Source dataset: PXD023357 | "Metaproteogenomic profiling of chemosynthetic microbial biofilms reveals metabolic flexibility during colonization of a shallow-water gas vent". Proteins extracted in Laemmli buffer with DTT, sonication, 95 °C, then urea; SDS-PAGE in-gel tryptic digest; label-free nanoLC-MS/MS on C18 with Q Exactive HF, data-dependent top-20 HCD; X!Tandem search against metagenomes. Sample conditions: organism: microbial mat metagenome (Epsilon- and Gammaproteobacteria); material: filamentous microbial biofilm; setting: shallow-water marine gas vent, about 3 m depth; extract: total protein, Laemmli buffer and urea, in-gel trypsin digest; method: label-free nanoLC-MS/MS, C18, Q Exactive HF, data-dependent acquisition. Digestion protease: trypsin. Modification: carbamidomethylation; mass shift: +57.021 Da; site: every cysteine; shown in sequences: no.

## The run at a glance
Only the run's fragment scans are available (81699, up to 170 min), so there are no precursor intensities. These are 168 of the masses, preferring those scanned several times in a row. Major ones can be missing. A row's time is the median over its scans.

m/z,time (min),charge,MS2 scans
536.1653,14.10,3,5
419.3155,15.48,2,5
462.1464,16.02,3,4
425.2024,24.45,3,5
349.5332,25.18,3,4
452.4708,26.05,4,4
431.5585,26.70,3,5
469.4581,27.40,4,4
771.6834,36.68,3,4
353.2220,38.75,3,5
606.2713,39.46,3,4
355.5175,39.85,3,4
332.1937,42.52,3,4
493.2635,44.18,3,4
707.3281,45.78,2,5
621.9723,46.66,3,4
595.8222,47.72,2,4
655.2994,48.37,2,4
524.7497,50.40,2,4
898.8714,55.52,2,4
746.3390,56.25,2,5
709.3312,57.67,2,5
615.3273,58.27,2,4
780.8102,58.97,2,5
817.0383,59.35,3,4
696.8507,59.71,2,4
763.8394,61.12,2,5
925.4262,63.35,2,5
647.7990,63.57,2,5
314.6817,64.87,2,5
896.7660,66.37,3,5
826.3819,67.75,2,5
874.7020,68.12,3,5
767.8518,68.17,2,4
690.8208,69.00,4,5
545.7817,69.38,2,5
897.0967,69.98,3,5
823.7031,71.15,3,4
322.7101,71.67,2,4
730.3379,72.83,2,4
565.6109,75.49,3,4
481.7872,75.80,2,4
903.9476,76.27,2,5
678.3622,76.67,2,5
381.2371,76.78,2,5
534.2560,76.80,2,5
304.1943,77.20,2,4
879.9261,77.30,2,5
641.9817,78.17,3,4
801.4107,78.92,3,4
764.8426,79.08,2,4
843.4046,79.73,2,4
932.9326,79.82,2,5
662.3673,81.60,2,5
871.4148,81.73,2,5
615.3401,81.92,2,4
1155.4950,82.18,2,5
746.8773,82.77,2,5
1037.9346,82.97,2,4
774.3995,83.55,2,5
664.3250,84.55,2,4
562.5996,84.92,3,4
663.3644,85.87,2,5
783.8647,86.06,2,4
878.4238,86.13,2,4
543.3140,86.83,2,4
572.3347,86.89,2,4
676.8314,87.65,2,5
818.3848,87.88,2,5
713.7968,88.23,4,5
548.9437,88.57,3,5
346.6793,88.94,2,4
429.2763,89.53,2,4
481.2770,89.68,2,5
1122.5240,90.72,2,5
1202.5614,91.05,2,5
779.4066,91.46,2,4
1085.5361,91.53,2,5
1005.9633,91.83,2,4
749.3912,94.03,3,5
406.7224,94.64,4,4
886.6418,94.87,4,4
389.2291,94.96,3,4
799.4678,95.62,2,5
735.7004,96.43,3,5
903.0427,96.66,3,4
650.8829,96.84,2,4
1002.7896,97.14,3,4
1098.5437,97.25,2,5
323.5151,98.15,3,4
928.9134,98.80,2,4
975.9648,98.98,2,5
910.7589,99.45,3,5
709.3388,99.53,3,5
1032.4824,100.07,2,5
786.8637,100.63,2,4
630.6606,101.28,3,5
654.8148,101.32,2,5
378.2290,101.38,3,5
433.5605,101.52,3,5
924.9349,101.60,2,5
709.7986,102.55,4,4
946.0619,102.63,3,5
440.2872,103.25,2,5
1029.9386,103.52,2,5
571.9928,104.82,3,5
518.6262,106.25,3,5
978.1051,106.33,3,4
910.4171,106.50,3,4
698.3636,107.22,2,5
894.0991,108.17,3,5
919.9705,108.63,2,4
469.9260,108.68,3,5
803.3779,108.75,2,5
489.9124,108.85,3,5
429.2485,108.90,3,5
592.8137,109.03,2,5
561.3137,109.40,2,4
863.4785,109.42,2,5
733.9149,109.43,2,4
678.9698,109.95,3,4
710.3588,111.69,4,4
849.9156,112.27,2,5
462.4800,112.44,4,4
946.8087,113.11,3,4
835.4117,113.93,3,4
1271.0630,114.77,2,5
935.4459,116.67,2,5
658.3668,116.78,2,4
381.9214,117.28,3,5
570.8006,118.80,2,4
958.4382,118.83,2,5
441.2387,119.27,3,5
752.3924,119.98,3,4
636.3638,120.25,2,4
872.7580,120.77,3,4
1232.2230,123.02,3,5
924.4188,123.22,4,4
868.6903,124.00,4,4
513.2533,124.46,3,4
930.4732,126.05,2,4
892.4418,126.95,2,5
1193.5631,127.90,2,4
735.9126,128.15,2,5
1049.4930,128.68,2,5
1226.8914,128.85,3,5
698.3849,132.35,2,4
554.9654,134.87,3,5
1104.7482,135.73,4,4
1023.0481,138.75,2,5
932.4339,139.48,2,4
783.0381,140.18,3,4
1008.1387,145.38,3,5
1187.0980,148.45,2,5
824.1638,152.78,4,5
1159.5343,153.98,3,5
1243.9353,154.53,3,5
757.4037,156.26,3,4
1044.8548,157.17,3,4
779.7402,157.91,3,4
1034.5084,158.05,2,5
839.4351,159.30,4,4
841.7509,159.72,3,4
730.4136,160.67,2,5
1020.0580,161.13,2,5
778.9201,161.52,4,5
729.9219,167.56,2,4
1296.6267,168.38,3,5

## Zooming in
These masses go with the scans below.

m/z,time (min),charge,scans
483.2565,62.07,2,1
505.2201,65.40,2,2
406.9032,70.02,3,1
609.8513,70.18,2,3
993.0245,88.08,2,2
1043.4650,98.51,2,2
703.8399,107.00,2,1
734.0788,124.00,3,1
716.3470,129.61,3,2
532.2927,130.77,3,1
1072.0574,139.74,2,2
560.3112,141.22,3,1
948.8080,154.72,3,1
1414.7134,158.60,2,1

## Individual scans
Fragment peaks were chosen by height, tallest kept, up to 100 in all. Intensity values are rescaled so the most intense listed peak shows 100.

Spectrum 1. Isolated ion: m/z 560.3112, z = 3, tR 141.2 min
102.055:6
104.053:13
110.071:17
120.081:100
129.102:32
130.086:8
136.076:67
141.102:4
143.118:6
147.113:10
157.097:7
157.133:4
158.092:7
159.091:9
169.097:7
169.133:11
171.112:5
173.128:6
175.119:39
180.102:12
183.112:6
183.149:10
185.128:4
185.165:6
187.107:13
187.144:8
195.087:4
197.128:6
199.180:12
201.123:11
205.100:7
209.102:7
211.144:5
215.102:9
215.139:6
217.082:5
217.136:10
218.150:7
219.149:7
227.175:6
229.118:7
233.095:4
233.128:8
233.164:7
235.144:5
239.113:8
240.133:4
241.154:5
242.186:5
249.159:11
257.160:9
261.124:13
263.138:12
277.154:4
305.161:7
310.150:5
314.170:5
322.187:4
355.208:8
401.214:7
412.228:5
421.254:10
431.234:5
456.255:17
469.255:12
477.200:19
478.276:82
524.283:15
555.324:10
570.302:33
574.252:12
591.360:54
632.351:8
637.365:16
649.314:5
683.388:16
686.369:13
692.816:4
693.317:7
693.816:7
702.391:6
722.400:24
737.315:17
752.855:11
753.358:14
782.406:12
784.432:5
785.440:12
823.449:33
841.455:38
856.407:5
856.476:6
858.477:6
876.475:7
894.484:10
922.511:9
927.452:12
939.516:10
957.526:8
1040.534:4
Annotated peaks: imm E = 102.055 | imm Y = 136.076 | a2 = 143.118 | y1-NH3 = 158.092 | b2 = 171.112 | y1 = 175.119 | y2-NH3 = 257.160 | y4 = 524.283 | y5 = 637.365 | y14(2+) = 782.406 | b8 = 856.407 | b9 = 927.452 | b10 = 1040.534
Ranking:
* IGGDRLDEAIISYVR selected as M+2 (0.75)

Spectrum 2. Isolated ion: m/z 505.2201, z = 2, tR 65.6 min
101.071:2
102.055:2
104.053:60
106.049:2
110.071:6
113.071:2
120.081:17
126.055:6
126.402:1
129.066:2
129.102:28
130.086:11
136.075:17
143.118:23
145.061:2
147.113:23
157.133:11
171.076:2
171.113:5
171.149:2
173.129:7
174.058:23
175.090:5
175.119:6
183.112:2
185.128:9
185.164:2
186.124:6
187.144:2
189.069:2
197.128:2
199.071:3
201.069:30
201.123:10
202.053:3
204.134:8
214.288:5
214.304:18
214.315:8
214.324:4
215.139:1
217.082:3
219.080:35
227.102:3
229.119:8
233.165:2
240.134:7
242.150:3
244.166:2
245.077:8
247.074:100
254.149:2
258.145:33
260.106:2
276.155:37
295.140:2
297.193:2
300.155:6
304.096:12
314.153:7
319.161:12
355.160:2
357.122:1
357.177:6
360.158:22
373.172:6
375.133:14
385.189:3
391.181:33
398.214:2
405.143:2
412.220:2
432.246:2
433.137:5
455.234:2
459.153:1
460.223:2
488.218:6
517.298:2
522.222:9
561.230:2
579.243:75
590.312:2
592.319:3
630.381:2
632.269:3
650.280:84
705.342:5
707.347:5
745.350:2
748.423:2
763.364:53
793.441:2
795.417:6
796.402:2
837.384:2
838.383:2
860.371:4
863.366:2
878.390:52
Annotated peaks: int AG-CO = 101.071 | imm E = 102.055 | imm M = 104.053 | int AG = 129.066 | y1-H2O = 129.102 | y1-NH3 = 130.086 | y1 = 147.113 | int LA-CO = 157.133 | int LA = 185.128 | int GM = 189.069 | int DL-CO = 201.123 | int DE-CO = 217.082 | a2 = 219.080 | int DL = 229.119 | int LAG = 242.150 | int DE = 245.077 | b2 = 247.074 | y2-H2O = 258.145 | int AGM = 260.106 | y2 = 276.155 | int DLA = 300.155 | int GMD = 304.096 | int DLAG = 357.177 | b3 = 360.158 | y3-H2O = 373.172 | int AGMD = 375.133 | y3 = 391.181 | int GMDE = 433.137 | a5 = 460.223 | b5 = 488.218 | y4 = 522.222 | y5-H2O = 561.230 | y5 = 579.243 | y6-H2O = 632.269 | y6 = 650.280 | y7-H2O = 745.350 | y7 = 763.364 | y8 = 878.390
Ranking:
* MDLAGMDEK (0.99)

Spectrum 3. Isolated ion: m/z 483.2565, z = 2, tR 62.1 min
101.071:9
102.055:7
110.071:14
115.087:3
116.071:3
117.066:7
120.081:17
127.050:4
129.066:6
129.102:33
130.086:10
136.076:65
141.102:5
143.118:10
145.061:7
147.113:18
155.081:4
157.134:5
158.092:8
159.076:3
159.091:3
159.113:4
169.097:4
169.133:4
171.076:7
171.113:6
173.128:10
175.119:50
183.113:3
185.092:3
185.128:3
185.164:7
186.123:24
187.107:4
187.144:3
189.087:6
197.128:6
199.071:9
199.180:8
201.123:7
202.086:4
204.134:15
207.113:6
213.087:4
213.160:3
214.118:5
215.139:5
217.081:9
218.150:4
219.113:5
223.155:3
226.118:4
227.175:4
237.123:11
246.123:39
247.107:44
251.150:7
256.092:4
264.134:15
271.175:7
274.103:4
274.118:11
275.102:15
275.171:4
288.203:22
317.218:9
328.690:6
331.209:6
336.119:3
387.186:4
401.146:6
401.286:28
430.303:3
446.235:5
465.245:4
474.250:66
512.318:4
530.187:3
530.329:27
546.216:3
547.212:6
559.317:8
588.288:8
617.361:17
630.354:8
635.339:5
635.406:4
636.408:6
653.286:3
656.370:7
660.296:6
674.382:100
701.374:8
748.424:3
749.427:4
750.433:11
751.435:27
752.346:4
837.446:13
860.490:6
Annotated peaks: a1 = 101.071 | imm E = 102.055 | int GS-CO = 117.066 | int GS-H2O = 127.050 | imm Y = 136.076 | int GS = 145.061 | y1-NH3 = 158.092 | y1 = 175.119 | int SE-CO = 189.087 | int SE-H2O = 199.071 | int IL-CO = 199.180 | int SE = 217.081 | int IL = 227.175 | int GSE-H2O = 256.092 | a2 = 264.134 | y2-NH3 = 271.175 | int GSE = 274.103 | b2-H2O = 274.118 | b2-NH3 = 275.102 | y2 = 288.203 | y6-H2O(2+) = 328.690 | int GSEI = 387.186 | y3 = 401.286 | precursor-H2O(2+) = 474.250 | y4-H2O = 512.318 | y4 = 530.329 | b5-H2O = 547.212 | y5 = 617.361 | y6-H2O = 656.370 | b6-H2O = 660.296 | y6 = 674.382 | y7 = 837.446
Ranking:
* QYGSEILR (0.99)

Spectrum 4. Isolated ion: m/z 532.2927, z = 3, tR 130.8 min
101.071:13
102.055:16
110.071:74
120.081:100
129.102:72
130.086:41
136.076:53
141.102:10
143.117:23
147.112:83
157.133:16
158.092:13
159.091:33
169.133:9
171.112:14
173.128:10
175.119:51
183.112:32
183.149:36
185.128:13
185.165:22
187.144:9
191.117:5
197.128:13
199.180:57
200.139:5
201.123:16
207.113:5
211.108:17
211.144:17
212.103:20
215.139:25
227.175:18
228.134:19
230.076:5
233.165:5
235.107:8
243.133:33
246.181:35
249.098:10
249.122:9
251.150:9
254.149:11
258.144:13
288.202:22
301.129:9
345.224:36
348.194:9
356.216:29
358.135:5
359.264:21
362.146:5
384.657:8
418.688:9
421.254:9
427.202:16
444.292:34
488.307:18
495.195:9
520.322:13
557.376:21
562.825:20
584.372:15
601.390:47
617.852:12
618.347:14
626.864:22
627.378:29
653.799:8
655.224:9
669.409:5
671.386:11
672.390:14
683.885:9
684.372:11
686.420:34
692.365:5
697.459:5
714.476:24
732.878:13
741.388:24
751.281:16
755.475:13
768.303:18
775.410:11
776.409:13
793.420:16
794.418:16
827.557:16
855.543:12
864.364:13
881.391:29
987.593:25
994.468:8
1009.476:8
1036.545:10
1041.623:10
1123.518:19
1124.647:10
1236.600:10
Annotated peaks: imm Q = 101.071 | imm E = 102.055 | imm H = 110.071 | y1-H2O = 129.102 | y1-NH3 = 130.086 | y1 = 147.112 | a2 = 200.139 | b2-NH3 = 211.108 | b2 = 228.134 | y2 = 246.181 | int ILE = 356.216 | int NDQ = 358.135 | y3 = 359.264 | b6(2+) = 384.657 | y4 = 488.307 | int NDQH = 495.195 | y9(2+) = 562.825 | y5 = 601.390 | y10-H2O(2+) = 617.852 | y10-NH3(2+) = 618.347 | y11(2+) = 684.372 | y6 = 714.476 | y12-NH3(2+) = 732.878 | y12(2+) = 741.388 | b6-NH3 = 751.281 | b6 = 768.303 | y7 = 827.557 | b7-NH3 = 864.364 | b7 = 881.391 | y8 = 987.593 | b8 = 994.468 | y9 = 1124.647 | b10 = 1236.600
Ranking:
* LNDQHCLILELVK (0.99)

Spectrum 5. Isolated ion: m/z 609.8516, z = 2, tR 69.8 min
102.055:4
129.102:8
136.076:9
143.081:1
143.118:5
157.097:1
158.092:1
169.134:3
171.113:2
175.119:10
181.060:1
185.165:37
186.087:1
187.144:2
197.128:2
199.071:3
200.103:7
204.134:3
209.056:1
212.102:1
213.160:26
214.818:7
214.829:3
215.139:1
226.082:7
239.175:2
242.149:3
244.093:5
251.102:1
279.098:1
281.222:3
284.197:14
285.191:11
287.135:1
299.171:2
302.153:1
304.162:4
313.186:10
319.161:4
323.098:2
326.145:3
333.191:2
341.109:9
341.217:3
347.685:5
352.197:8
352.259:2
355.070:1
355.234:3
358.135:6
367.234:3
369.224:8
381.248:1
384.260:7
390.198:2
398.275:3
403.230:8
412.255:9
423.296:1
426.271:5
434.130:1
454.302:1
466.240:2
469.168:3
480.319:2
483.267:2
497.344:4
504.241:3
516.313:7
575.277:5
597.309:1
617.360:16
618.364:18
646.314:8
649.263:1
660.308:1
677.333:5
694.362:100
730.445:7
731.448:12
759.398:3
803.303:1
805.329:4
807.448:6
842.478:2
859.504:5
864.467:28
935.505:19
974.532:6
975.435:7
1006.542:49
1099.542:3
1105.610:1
Annotated peaks: int AA = 143.081 | int VA-CO = 143.118 | y1-NH3 = 158.092 | int VA = 171.113 | y1 = 175.119 | a2 = 185.165 | int AAG = 200.103 | int PN = 212.102 | b2 = 213.160 | int VAA = 242.149 | b3 = 284.197 | int VAAG = 299.171 | int AAGI = 313.186 | int PNN = 326.145 | y6(2+) = 347.685 | y3-NH3 = 352.197 | b4 = 355.234 | y3 = 369.224 | a5 = 384.260 | b5 = 412.255 | y4-NH3 = 466.240 | y4 = 483.267 | y5 = 597.309 | y6-NH3 = 677.333 | y6 = 694.362 | y7 = 807.448 | y8 = 864.467 | y9 = 935.505 | y10 = 1006.542 | y11 = 1105.610
Ranking:
* LVAAGIPNNPPR (0.99)

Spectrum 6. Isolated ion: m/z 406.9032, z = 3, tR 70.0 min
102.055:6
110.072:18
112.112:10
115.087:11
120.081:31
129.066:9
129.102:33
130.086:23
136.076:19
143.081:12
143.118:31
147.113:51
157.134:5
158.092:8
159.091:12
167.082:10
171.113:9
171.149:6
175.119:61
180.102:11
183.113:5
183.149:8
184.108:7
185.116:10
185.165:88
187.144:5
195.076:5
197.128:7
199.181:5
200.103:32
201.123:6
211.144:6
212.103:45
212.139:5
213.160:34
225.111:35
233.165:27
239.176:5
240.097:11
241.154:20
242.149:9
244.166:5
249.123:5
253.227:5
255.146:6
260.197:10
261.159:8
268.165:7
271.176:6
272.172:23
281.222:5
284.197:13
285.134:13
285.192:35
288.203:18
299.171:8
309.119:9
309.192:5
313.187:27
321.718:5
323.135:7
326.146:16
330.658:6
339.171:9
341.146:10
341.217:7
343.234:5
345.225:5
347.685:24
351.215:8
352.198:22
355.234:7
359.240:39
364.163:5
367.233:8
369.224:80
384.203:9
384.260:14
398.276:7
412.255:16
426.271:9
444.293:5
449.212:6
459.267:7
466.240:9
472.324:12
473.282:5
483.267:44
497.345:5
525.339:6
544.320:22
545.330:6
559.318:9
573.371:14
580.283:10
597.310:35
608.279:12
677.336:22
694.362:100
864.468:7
The same neutral mass as scan 5, in a different charge state and at about the same time. The peaks in common include scan 5's b5, y1, y3, y4, y5, y6, y6(2+) and y8.
Annotated peaks: y1-NH3 = 158.092 | y1 = 175.119 | y3(2+) = 185.116 | a2 = 185.165 | int AAG = 200.103 | b2 = 213.160 | int VAA = 242.149 | y2-NH3 = 255.146 | int GIP = 268.165 | y2 = 272.172 | b3 = 284.197 | int VAAG = 299.171 | int AAGI = 313.187 | int PNN = 326.146 | y6-NH3(2+) = 339.171 | y6(2+) = 347.685 | y3-H2O = 351.215 | y3-NH3 = 352.198 | b4 = 355.234 | y3 = 369.224 | a5 = 384.260 | b5 = 412.255 | y4-NH3 = 466.240 | y4 = 483.267 | a6 = 497.345 | b6 = 525.339 | y5-NH3 = 580.283 | y5 = 597.310 | y6-NH3 = 677.336 | y6 = 694.362 | y8 = 864.468
Ranking:
* LVAAGIPNNPPR (0.99)

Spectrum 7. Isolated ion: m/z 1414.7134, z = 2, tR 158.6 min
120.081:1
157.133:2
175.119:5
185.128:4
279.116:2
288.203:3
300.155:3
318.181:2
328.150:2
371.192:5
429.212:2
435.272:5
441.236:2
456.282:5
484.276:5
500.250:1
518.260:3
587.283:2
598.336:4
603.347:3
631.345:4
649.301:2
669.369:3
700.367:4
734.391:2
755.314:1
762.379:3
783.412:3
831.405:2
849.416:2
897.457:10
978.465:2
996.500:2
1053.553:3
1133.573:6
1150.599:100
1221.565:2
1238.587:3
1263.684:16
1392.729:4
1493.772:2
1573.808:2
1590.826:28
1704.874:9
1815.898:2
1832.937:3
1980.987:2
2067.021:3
Annotated peaks: imm F = 120.081 | a2 = 157.133 | y1 = 175.119 | b2 = 185.128 | int FM = 279.116 | y2 = 288.203 | int LEG = 300.155 | int GIF = 318.181 | int PTE = 328.150 | b4 = 371.192 | y3 = 435.272 | int PTEI = 441.236 | a5 = 456.282 | b5 = 484.276 | y4 = 598.336 | a6 = 603.347 | b6 = 631.345 | y5 = 669.369 | a7 = 734.391 | b7 = 762.379 | y6 = 783.412 | b8-H2O = 831.405 | b8 = 849.416 | y7 = 897.457 | b9-H2O = 978.465 | y9 = 1053.553 | y10-NH3 = 1133.573 | y10 = 1150.599 | b11-NH3 = 1221.565 | b11 = 1238.587 | y11 = 1263.684 | y12 = 1392.729 | y13 = 1493.772 | y14-NH3 = 1573.808 | y14 = 1590.826 | y15 = 1704.874 | y16 = 1832.937 | y18 = 2067.021
Ranking:
* ALEGIFMSFQNPTEIPGVNNAYFLR (0.99)

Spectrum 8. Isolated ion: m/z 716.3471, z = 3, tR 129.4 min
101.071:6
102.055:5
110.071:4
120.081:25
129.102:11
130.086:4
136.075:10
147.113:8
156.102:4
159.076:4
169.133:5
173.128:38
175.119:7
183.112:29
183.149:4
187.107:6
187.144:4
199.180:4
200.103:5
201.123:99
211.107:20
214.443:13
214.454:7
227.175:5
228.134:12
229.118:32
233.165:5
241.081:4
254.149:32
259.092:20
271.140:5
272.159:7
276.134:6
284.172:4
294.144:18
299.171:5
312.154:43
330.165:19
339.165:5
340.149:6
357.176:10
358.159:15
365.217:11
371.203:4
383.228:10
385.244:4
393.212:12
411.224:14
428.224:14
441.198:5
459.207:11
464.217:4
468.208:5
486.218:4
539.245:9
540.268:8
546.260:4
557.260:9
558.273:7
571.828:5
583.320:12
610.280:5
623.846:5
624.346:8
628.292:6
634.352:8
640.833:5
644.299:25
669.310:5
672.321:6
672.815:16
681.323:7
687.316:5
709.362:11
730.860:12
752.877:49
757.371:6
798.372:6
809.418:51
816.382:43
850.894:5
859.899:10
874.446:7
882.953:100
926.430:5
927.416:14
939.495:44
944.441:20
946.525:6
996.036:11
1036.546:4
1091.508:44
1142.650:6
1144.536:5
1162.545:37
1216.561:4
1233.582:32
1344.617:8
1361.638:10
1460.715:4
Annotated peaks: -
Ranking: unassigned

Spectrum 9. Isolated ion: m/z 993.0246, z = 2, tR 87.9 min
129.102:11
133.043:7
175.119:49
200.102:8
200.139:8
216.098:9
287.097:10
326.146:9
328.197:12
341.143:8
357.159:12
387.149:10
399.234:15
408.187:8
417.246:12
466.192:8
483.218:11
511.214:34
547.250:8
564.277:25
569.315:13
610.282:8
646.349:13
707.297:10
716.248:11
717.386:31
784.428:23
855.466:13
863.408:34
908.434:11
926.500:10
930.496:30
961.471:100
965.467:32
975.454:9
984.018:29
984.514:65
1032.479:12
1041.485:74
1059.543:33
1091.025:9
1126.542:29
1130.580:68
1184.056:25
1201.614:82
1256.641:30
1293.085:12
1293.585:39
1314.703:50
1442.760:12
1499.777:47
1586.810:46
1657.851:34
Annotated peaks: y1 = 175.119 | int AQ = 200.102 | b2 = 200.139 | int ASG = 216.098 | b3 = 328.197 | b4 = 399.234 | y3 = 417.246 | y5 = 646.349 | y6 = 717.386 | b8 = 784.428 | b9 = 855.466 | b10 = 926.500 | y8 = 930.496 | precursor-H2O(2+) = 984.018 | precursor-NH3(2+) = 984.514 | y9 = 1059.543 | y10 = 1130.580 | y11 = 1201.614 | y12 = 1314.703 | y13 = 1442.760 | y14 = 1499.777 | y15 = 1586.810 | y16 = 1657.851
Ranking:
* KAQASGQLAAENVATQLER (0.99)

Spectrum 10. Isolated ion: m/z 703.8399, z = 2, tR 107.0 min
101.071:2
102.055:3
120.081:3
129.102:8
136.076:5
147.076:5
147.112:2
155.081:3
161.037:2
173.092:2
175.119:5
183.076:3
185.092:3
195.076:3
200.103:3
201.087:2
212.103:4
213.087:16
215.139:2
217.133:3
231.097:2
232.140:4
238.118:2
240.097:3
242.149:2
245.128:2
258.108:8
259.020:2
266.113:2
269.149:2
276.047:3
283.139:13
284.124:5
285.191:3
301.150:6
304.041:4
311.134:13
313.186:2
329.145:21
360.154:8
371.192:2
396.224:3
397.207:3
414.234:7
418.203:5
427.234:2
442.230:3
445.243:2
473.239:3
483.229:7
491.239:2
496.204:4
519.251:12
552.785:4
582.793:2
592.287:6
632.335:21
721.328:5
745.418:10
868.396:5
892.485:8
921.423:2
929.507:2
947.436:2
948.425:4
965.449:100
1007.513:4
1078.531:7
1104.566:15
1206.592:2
Annotated peaks: a1 = 102.055 | imm F = 120.081 | a2 = 173.092 | y1 = 175.119 | b2-H2O = 183.076 | int AGA = 200.103 | b2 = 201.087 | int ET-H2O = 213.087 | int PF-CO = 217.133 | int ET = 231.097 | b3-H2O = 240.097 | int GAI = 242.149 | int PF = 245.128 | b3 = 258.108 | a4 = 301.150 | b4-H2O = 311.134 | int AGAI = 313.186 | b4 = 329.145 | a5 = 414.234 | b5 = 442.230 | y8(2+) = 483.229 | y4 = 491.239 | y5 = 592.287 | y6 = 721.328 | y7 = 868.396 | y8-H2O = 947.436 | y8-NH3 = 948.425 | y8 = 965.449 | y9 = 1078.531 | y11 = 1206.592
Ranking:
* EAGAIPFETMANR (0.99)

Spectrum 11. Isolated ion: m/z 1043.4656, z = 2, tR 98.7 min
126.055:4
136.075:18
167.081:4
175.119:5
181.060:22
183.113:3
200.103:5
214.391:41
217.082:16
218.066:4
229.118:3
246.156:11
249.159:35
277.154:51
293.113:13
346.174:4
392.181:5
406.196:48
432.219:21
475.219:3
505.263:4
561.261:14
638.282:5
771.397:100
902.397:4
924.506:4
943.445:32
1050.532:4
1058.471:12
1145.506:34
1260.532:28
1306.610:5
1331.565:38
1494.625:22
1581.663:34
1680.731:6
Annotated peaks: imm Y = 136.075 | y1 = 175.119 | int EV = 229.118 | y2 = 246.156 | a2 = 249.159 | b2 = 277.154 | int YE = 293.113 | int YEV = 392.181 | b3 = 406.196 | y4 = 432.219 | b4 = 505.263 | y5 = 561.261 | y7 = 771.397 | y9 = 943.445 | y10 = 1058.471 | y11 = 1145.506 | y12 = 1260.532 | y13 = 1331.565 | y14 = 1494.625 | y15 = 1581.663 | y16 = 1680.731
Ranking:
* LYEVSYADSDGDPIEGEAR (0.99)

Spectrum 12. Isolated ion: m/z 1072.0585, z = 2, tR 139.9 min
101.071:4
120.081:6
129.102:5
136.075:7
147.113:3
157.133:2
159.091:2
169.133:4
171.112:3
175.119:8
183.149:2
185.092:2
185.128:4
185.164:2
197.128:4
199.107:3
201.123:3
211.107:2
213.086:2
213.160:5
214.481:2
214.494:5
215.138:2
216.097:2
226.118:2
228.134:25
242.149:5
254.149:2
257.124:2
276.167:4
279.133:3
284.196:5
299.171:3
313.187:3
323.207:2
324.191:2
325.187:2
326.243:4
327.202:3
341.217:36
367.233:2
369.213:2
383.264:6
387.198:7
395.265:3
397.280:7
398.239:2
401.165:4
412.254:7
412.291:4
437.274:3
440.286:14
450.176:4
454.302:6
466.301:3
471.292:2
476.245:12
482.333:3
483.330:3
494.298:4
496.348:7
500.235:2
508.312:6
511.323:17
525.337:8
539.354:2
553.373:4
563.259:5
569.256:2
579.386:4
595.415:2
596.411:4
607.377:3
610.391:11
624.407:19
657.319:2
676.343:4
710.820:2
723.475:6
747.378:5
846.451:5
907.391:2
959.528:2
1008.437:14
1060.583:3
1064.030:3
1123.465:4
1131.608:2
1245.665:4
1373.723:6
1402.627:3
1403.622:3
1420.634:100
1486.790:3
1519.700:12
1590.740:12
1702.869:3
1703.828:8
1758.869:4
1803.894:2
Annotated peaks: -
Ranking: unknown

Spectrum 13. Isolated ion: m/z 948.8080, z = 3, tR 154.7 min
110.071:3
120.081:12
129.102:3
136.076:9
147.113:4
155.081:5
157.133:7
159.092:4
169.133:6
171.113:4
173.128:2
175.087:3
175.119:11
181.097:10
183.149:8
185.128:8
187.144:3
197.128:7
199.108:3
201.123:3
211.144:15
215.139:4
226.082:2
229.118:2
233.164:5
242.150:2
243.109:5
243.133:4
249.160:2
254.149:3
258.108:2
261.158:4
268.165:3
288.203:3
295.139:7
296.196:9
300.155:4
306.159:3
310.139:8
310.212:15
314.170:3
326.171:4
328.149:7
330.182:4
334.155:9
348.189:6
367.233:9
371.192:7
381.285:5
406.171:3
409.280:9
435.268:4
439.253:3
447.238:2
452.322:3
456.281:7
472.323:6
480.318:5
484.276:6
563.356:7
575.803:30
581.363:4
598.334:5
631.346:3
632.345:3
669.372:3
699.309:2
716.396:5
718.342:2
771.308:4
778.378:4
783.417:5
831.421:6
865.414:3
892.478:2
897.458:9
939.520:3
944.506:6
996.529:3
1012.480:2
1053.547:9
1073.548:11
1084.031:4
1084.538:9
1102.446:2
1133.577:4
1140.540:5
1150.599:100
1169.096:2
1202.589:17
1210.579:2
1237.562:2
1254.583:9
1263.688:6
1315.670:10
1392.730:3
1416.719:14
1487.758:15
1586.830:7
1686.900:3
Relative to scan 7, this peptide measures about 15.99 Da heavier. Shared peaks include that scan's y4, y5, y6, y7, y9, y10, y11 and y12. Shifted by that mass: that scan's b7 to 778.378, b8 to 865.414, b11 to 1254.583.
Annotated peaks: imm F = 120.081 | imm Y = 136.076 | int PG = 155.081 | a2 = 157.133 | int GI = 171.113 | y1 = 175.119 | int PT-H2O = 181.097 | int IP-CO = 183.149 | b2 = 185.128 | int PT = 199.108 | int IP = 211.144 | int LE-CO = 215.139 | int IF-CO = 233.164 | int QN = 243.109 | int LE = 243.133 | int PGV = 254.149 | int IF = 261.158 | int IPG = 268.165 | y2 = 288.203 | int LEG = 300.155 | int PTE-H2O = 310.139 | b3 = 314.170 | int PTE = 328.149 | int IPGV = 367.233 | b4 = 371.192 | y3 = 435.268 | a5 = 456.281 | b5 = 484.276 | y10(2+) = 575.803 | y4 = 598.334 | b6 = 631.346 | y11(2+) = 632.345 | y5 = 669.372 | b7 = 778.378 | y6 = 783.417 | b8 = 865.414 | y7 = 897.458 | y8 = 996.529 | b9 = 1012.480 | y9 = 1053.547 | y10-NH3 = 1133.577 | b10 = 1140.540 | y10 = 1150.599 | b11-NH3 = 1237.562 | b11 = 1254.583 | y11 = 1263.688 | y12 = 1392.730
Ranking:
* ALEGIFM(ox)SFQNPTEIPGVNNAYFLR (0.99)

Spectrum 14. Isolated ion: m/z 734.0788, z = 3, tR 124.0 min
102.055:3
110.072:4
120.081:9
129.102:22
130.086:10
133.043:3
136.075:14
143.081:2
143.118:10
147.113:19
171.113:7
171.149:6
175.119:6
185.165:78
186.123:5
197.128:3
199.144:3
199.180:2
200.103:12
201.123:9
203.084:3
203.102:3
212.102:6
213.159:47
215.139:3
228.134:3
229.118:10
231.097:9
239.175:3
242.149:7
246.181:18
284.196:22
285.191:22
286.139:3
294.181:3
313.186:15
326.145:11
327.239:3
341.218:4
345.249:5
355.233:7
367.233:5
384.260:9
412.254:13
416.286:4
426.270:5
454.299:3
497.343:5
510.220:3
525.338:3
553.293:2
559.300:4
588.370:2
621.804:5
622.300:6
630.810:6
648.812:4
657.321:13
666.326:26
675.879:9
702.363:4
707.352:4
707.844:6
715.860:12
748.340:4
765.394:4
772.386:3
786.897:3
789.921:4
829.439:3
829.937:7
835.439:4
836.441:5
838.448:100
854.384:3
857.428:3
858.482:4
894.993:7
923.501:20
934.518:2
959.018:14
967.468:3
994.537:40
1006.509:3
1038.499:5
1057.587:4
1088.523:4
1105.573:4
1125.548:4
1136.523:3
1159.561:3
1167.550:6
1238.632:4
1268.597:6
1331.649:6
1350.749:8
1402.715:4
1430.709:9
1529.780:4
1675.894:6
Against scan 5, this peptide measures about 981.53 Da heavier. Shared peaks include scan 5's b2, b3, b4 and b5. Moved by the same mass, divided by the ion's charge: that scan's y3 to 1350.749 (y12 here), y6 to 1675.894 (y15 here), y6(2+) to 838.448 (y15(2+) here).
Annotated peaks: imm E = 102.055 | y1-H2O = 129.102 | y1-NH3 = 130.086 | int AA = 143.081 | int VA-CO = 143.118 | y1 = 147.113 | int VA = 171.113 | int VV-CO = 171.149 | a2 = 185.165 | int VV = 199.144 | int AAG = 200.103 | int PN = 212.102 | b2 = 213.159 | int VAA = 242.149 | y2 = 246.181 | b3 = 284.196 | int AAGI = 313.186 | int PNN = 326.145 | y3-H2O = 327.239 | y3 = 345.249 | b4 = 355.233 | a5 = 384.260 | b5 = 412.254 | y4 = 416.286 | a6 = 497.343 | b6 = 525.338 | y6 = 588.370 | y12(2+) = 675.879 | y14(2+) = 789.921 | y15-H2O(2+) = 829.439 | y15-NH3(2+) = 829.937 | y15(2+) = 838.448 | y16(2+) = 894.993 | y17(2+) = 923.501 | y18(2+) = 959.018 | y19(2+) = 994.537 | y12 = 1350.749 | y15 = 1675.894
Ranking:
* LVAAGIPNNPPRWPEATAVVK (0.99)

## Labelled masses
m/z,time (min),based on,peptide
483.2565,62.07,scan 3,QYGSEILR
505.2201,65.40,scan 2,MDLAGMDEK
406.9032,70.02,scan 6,LVAAGIPNNPPR
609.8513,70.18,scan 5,LVAAGIPNNPPR
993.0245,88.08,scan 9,KAQASGQLAAENVATQLER
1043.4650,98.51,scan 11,LYEVSYADSDGDPIEGEAR
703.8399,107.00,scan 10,EAGAIPFETMANR
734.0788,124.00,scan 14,LVAAGIPNNPPRWPEATAVVK
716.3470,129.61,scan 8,unlabelled
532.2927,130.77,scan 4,LNDQHCLILELVK
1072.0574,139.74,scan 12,unlabelled
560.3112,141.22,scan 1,IGGDRLDEAIISYVR selected as M+2 (uncertain)
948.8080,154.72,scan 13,ALEGIFM(ox)SFQNPTEIPGVNNAYFLR
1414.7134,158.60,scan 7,ALEGIFMSFQNPTEIPGVNNAYFLR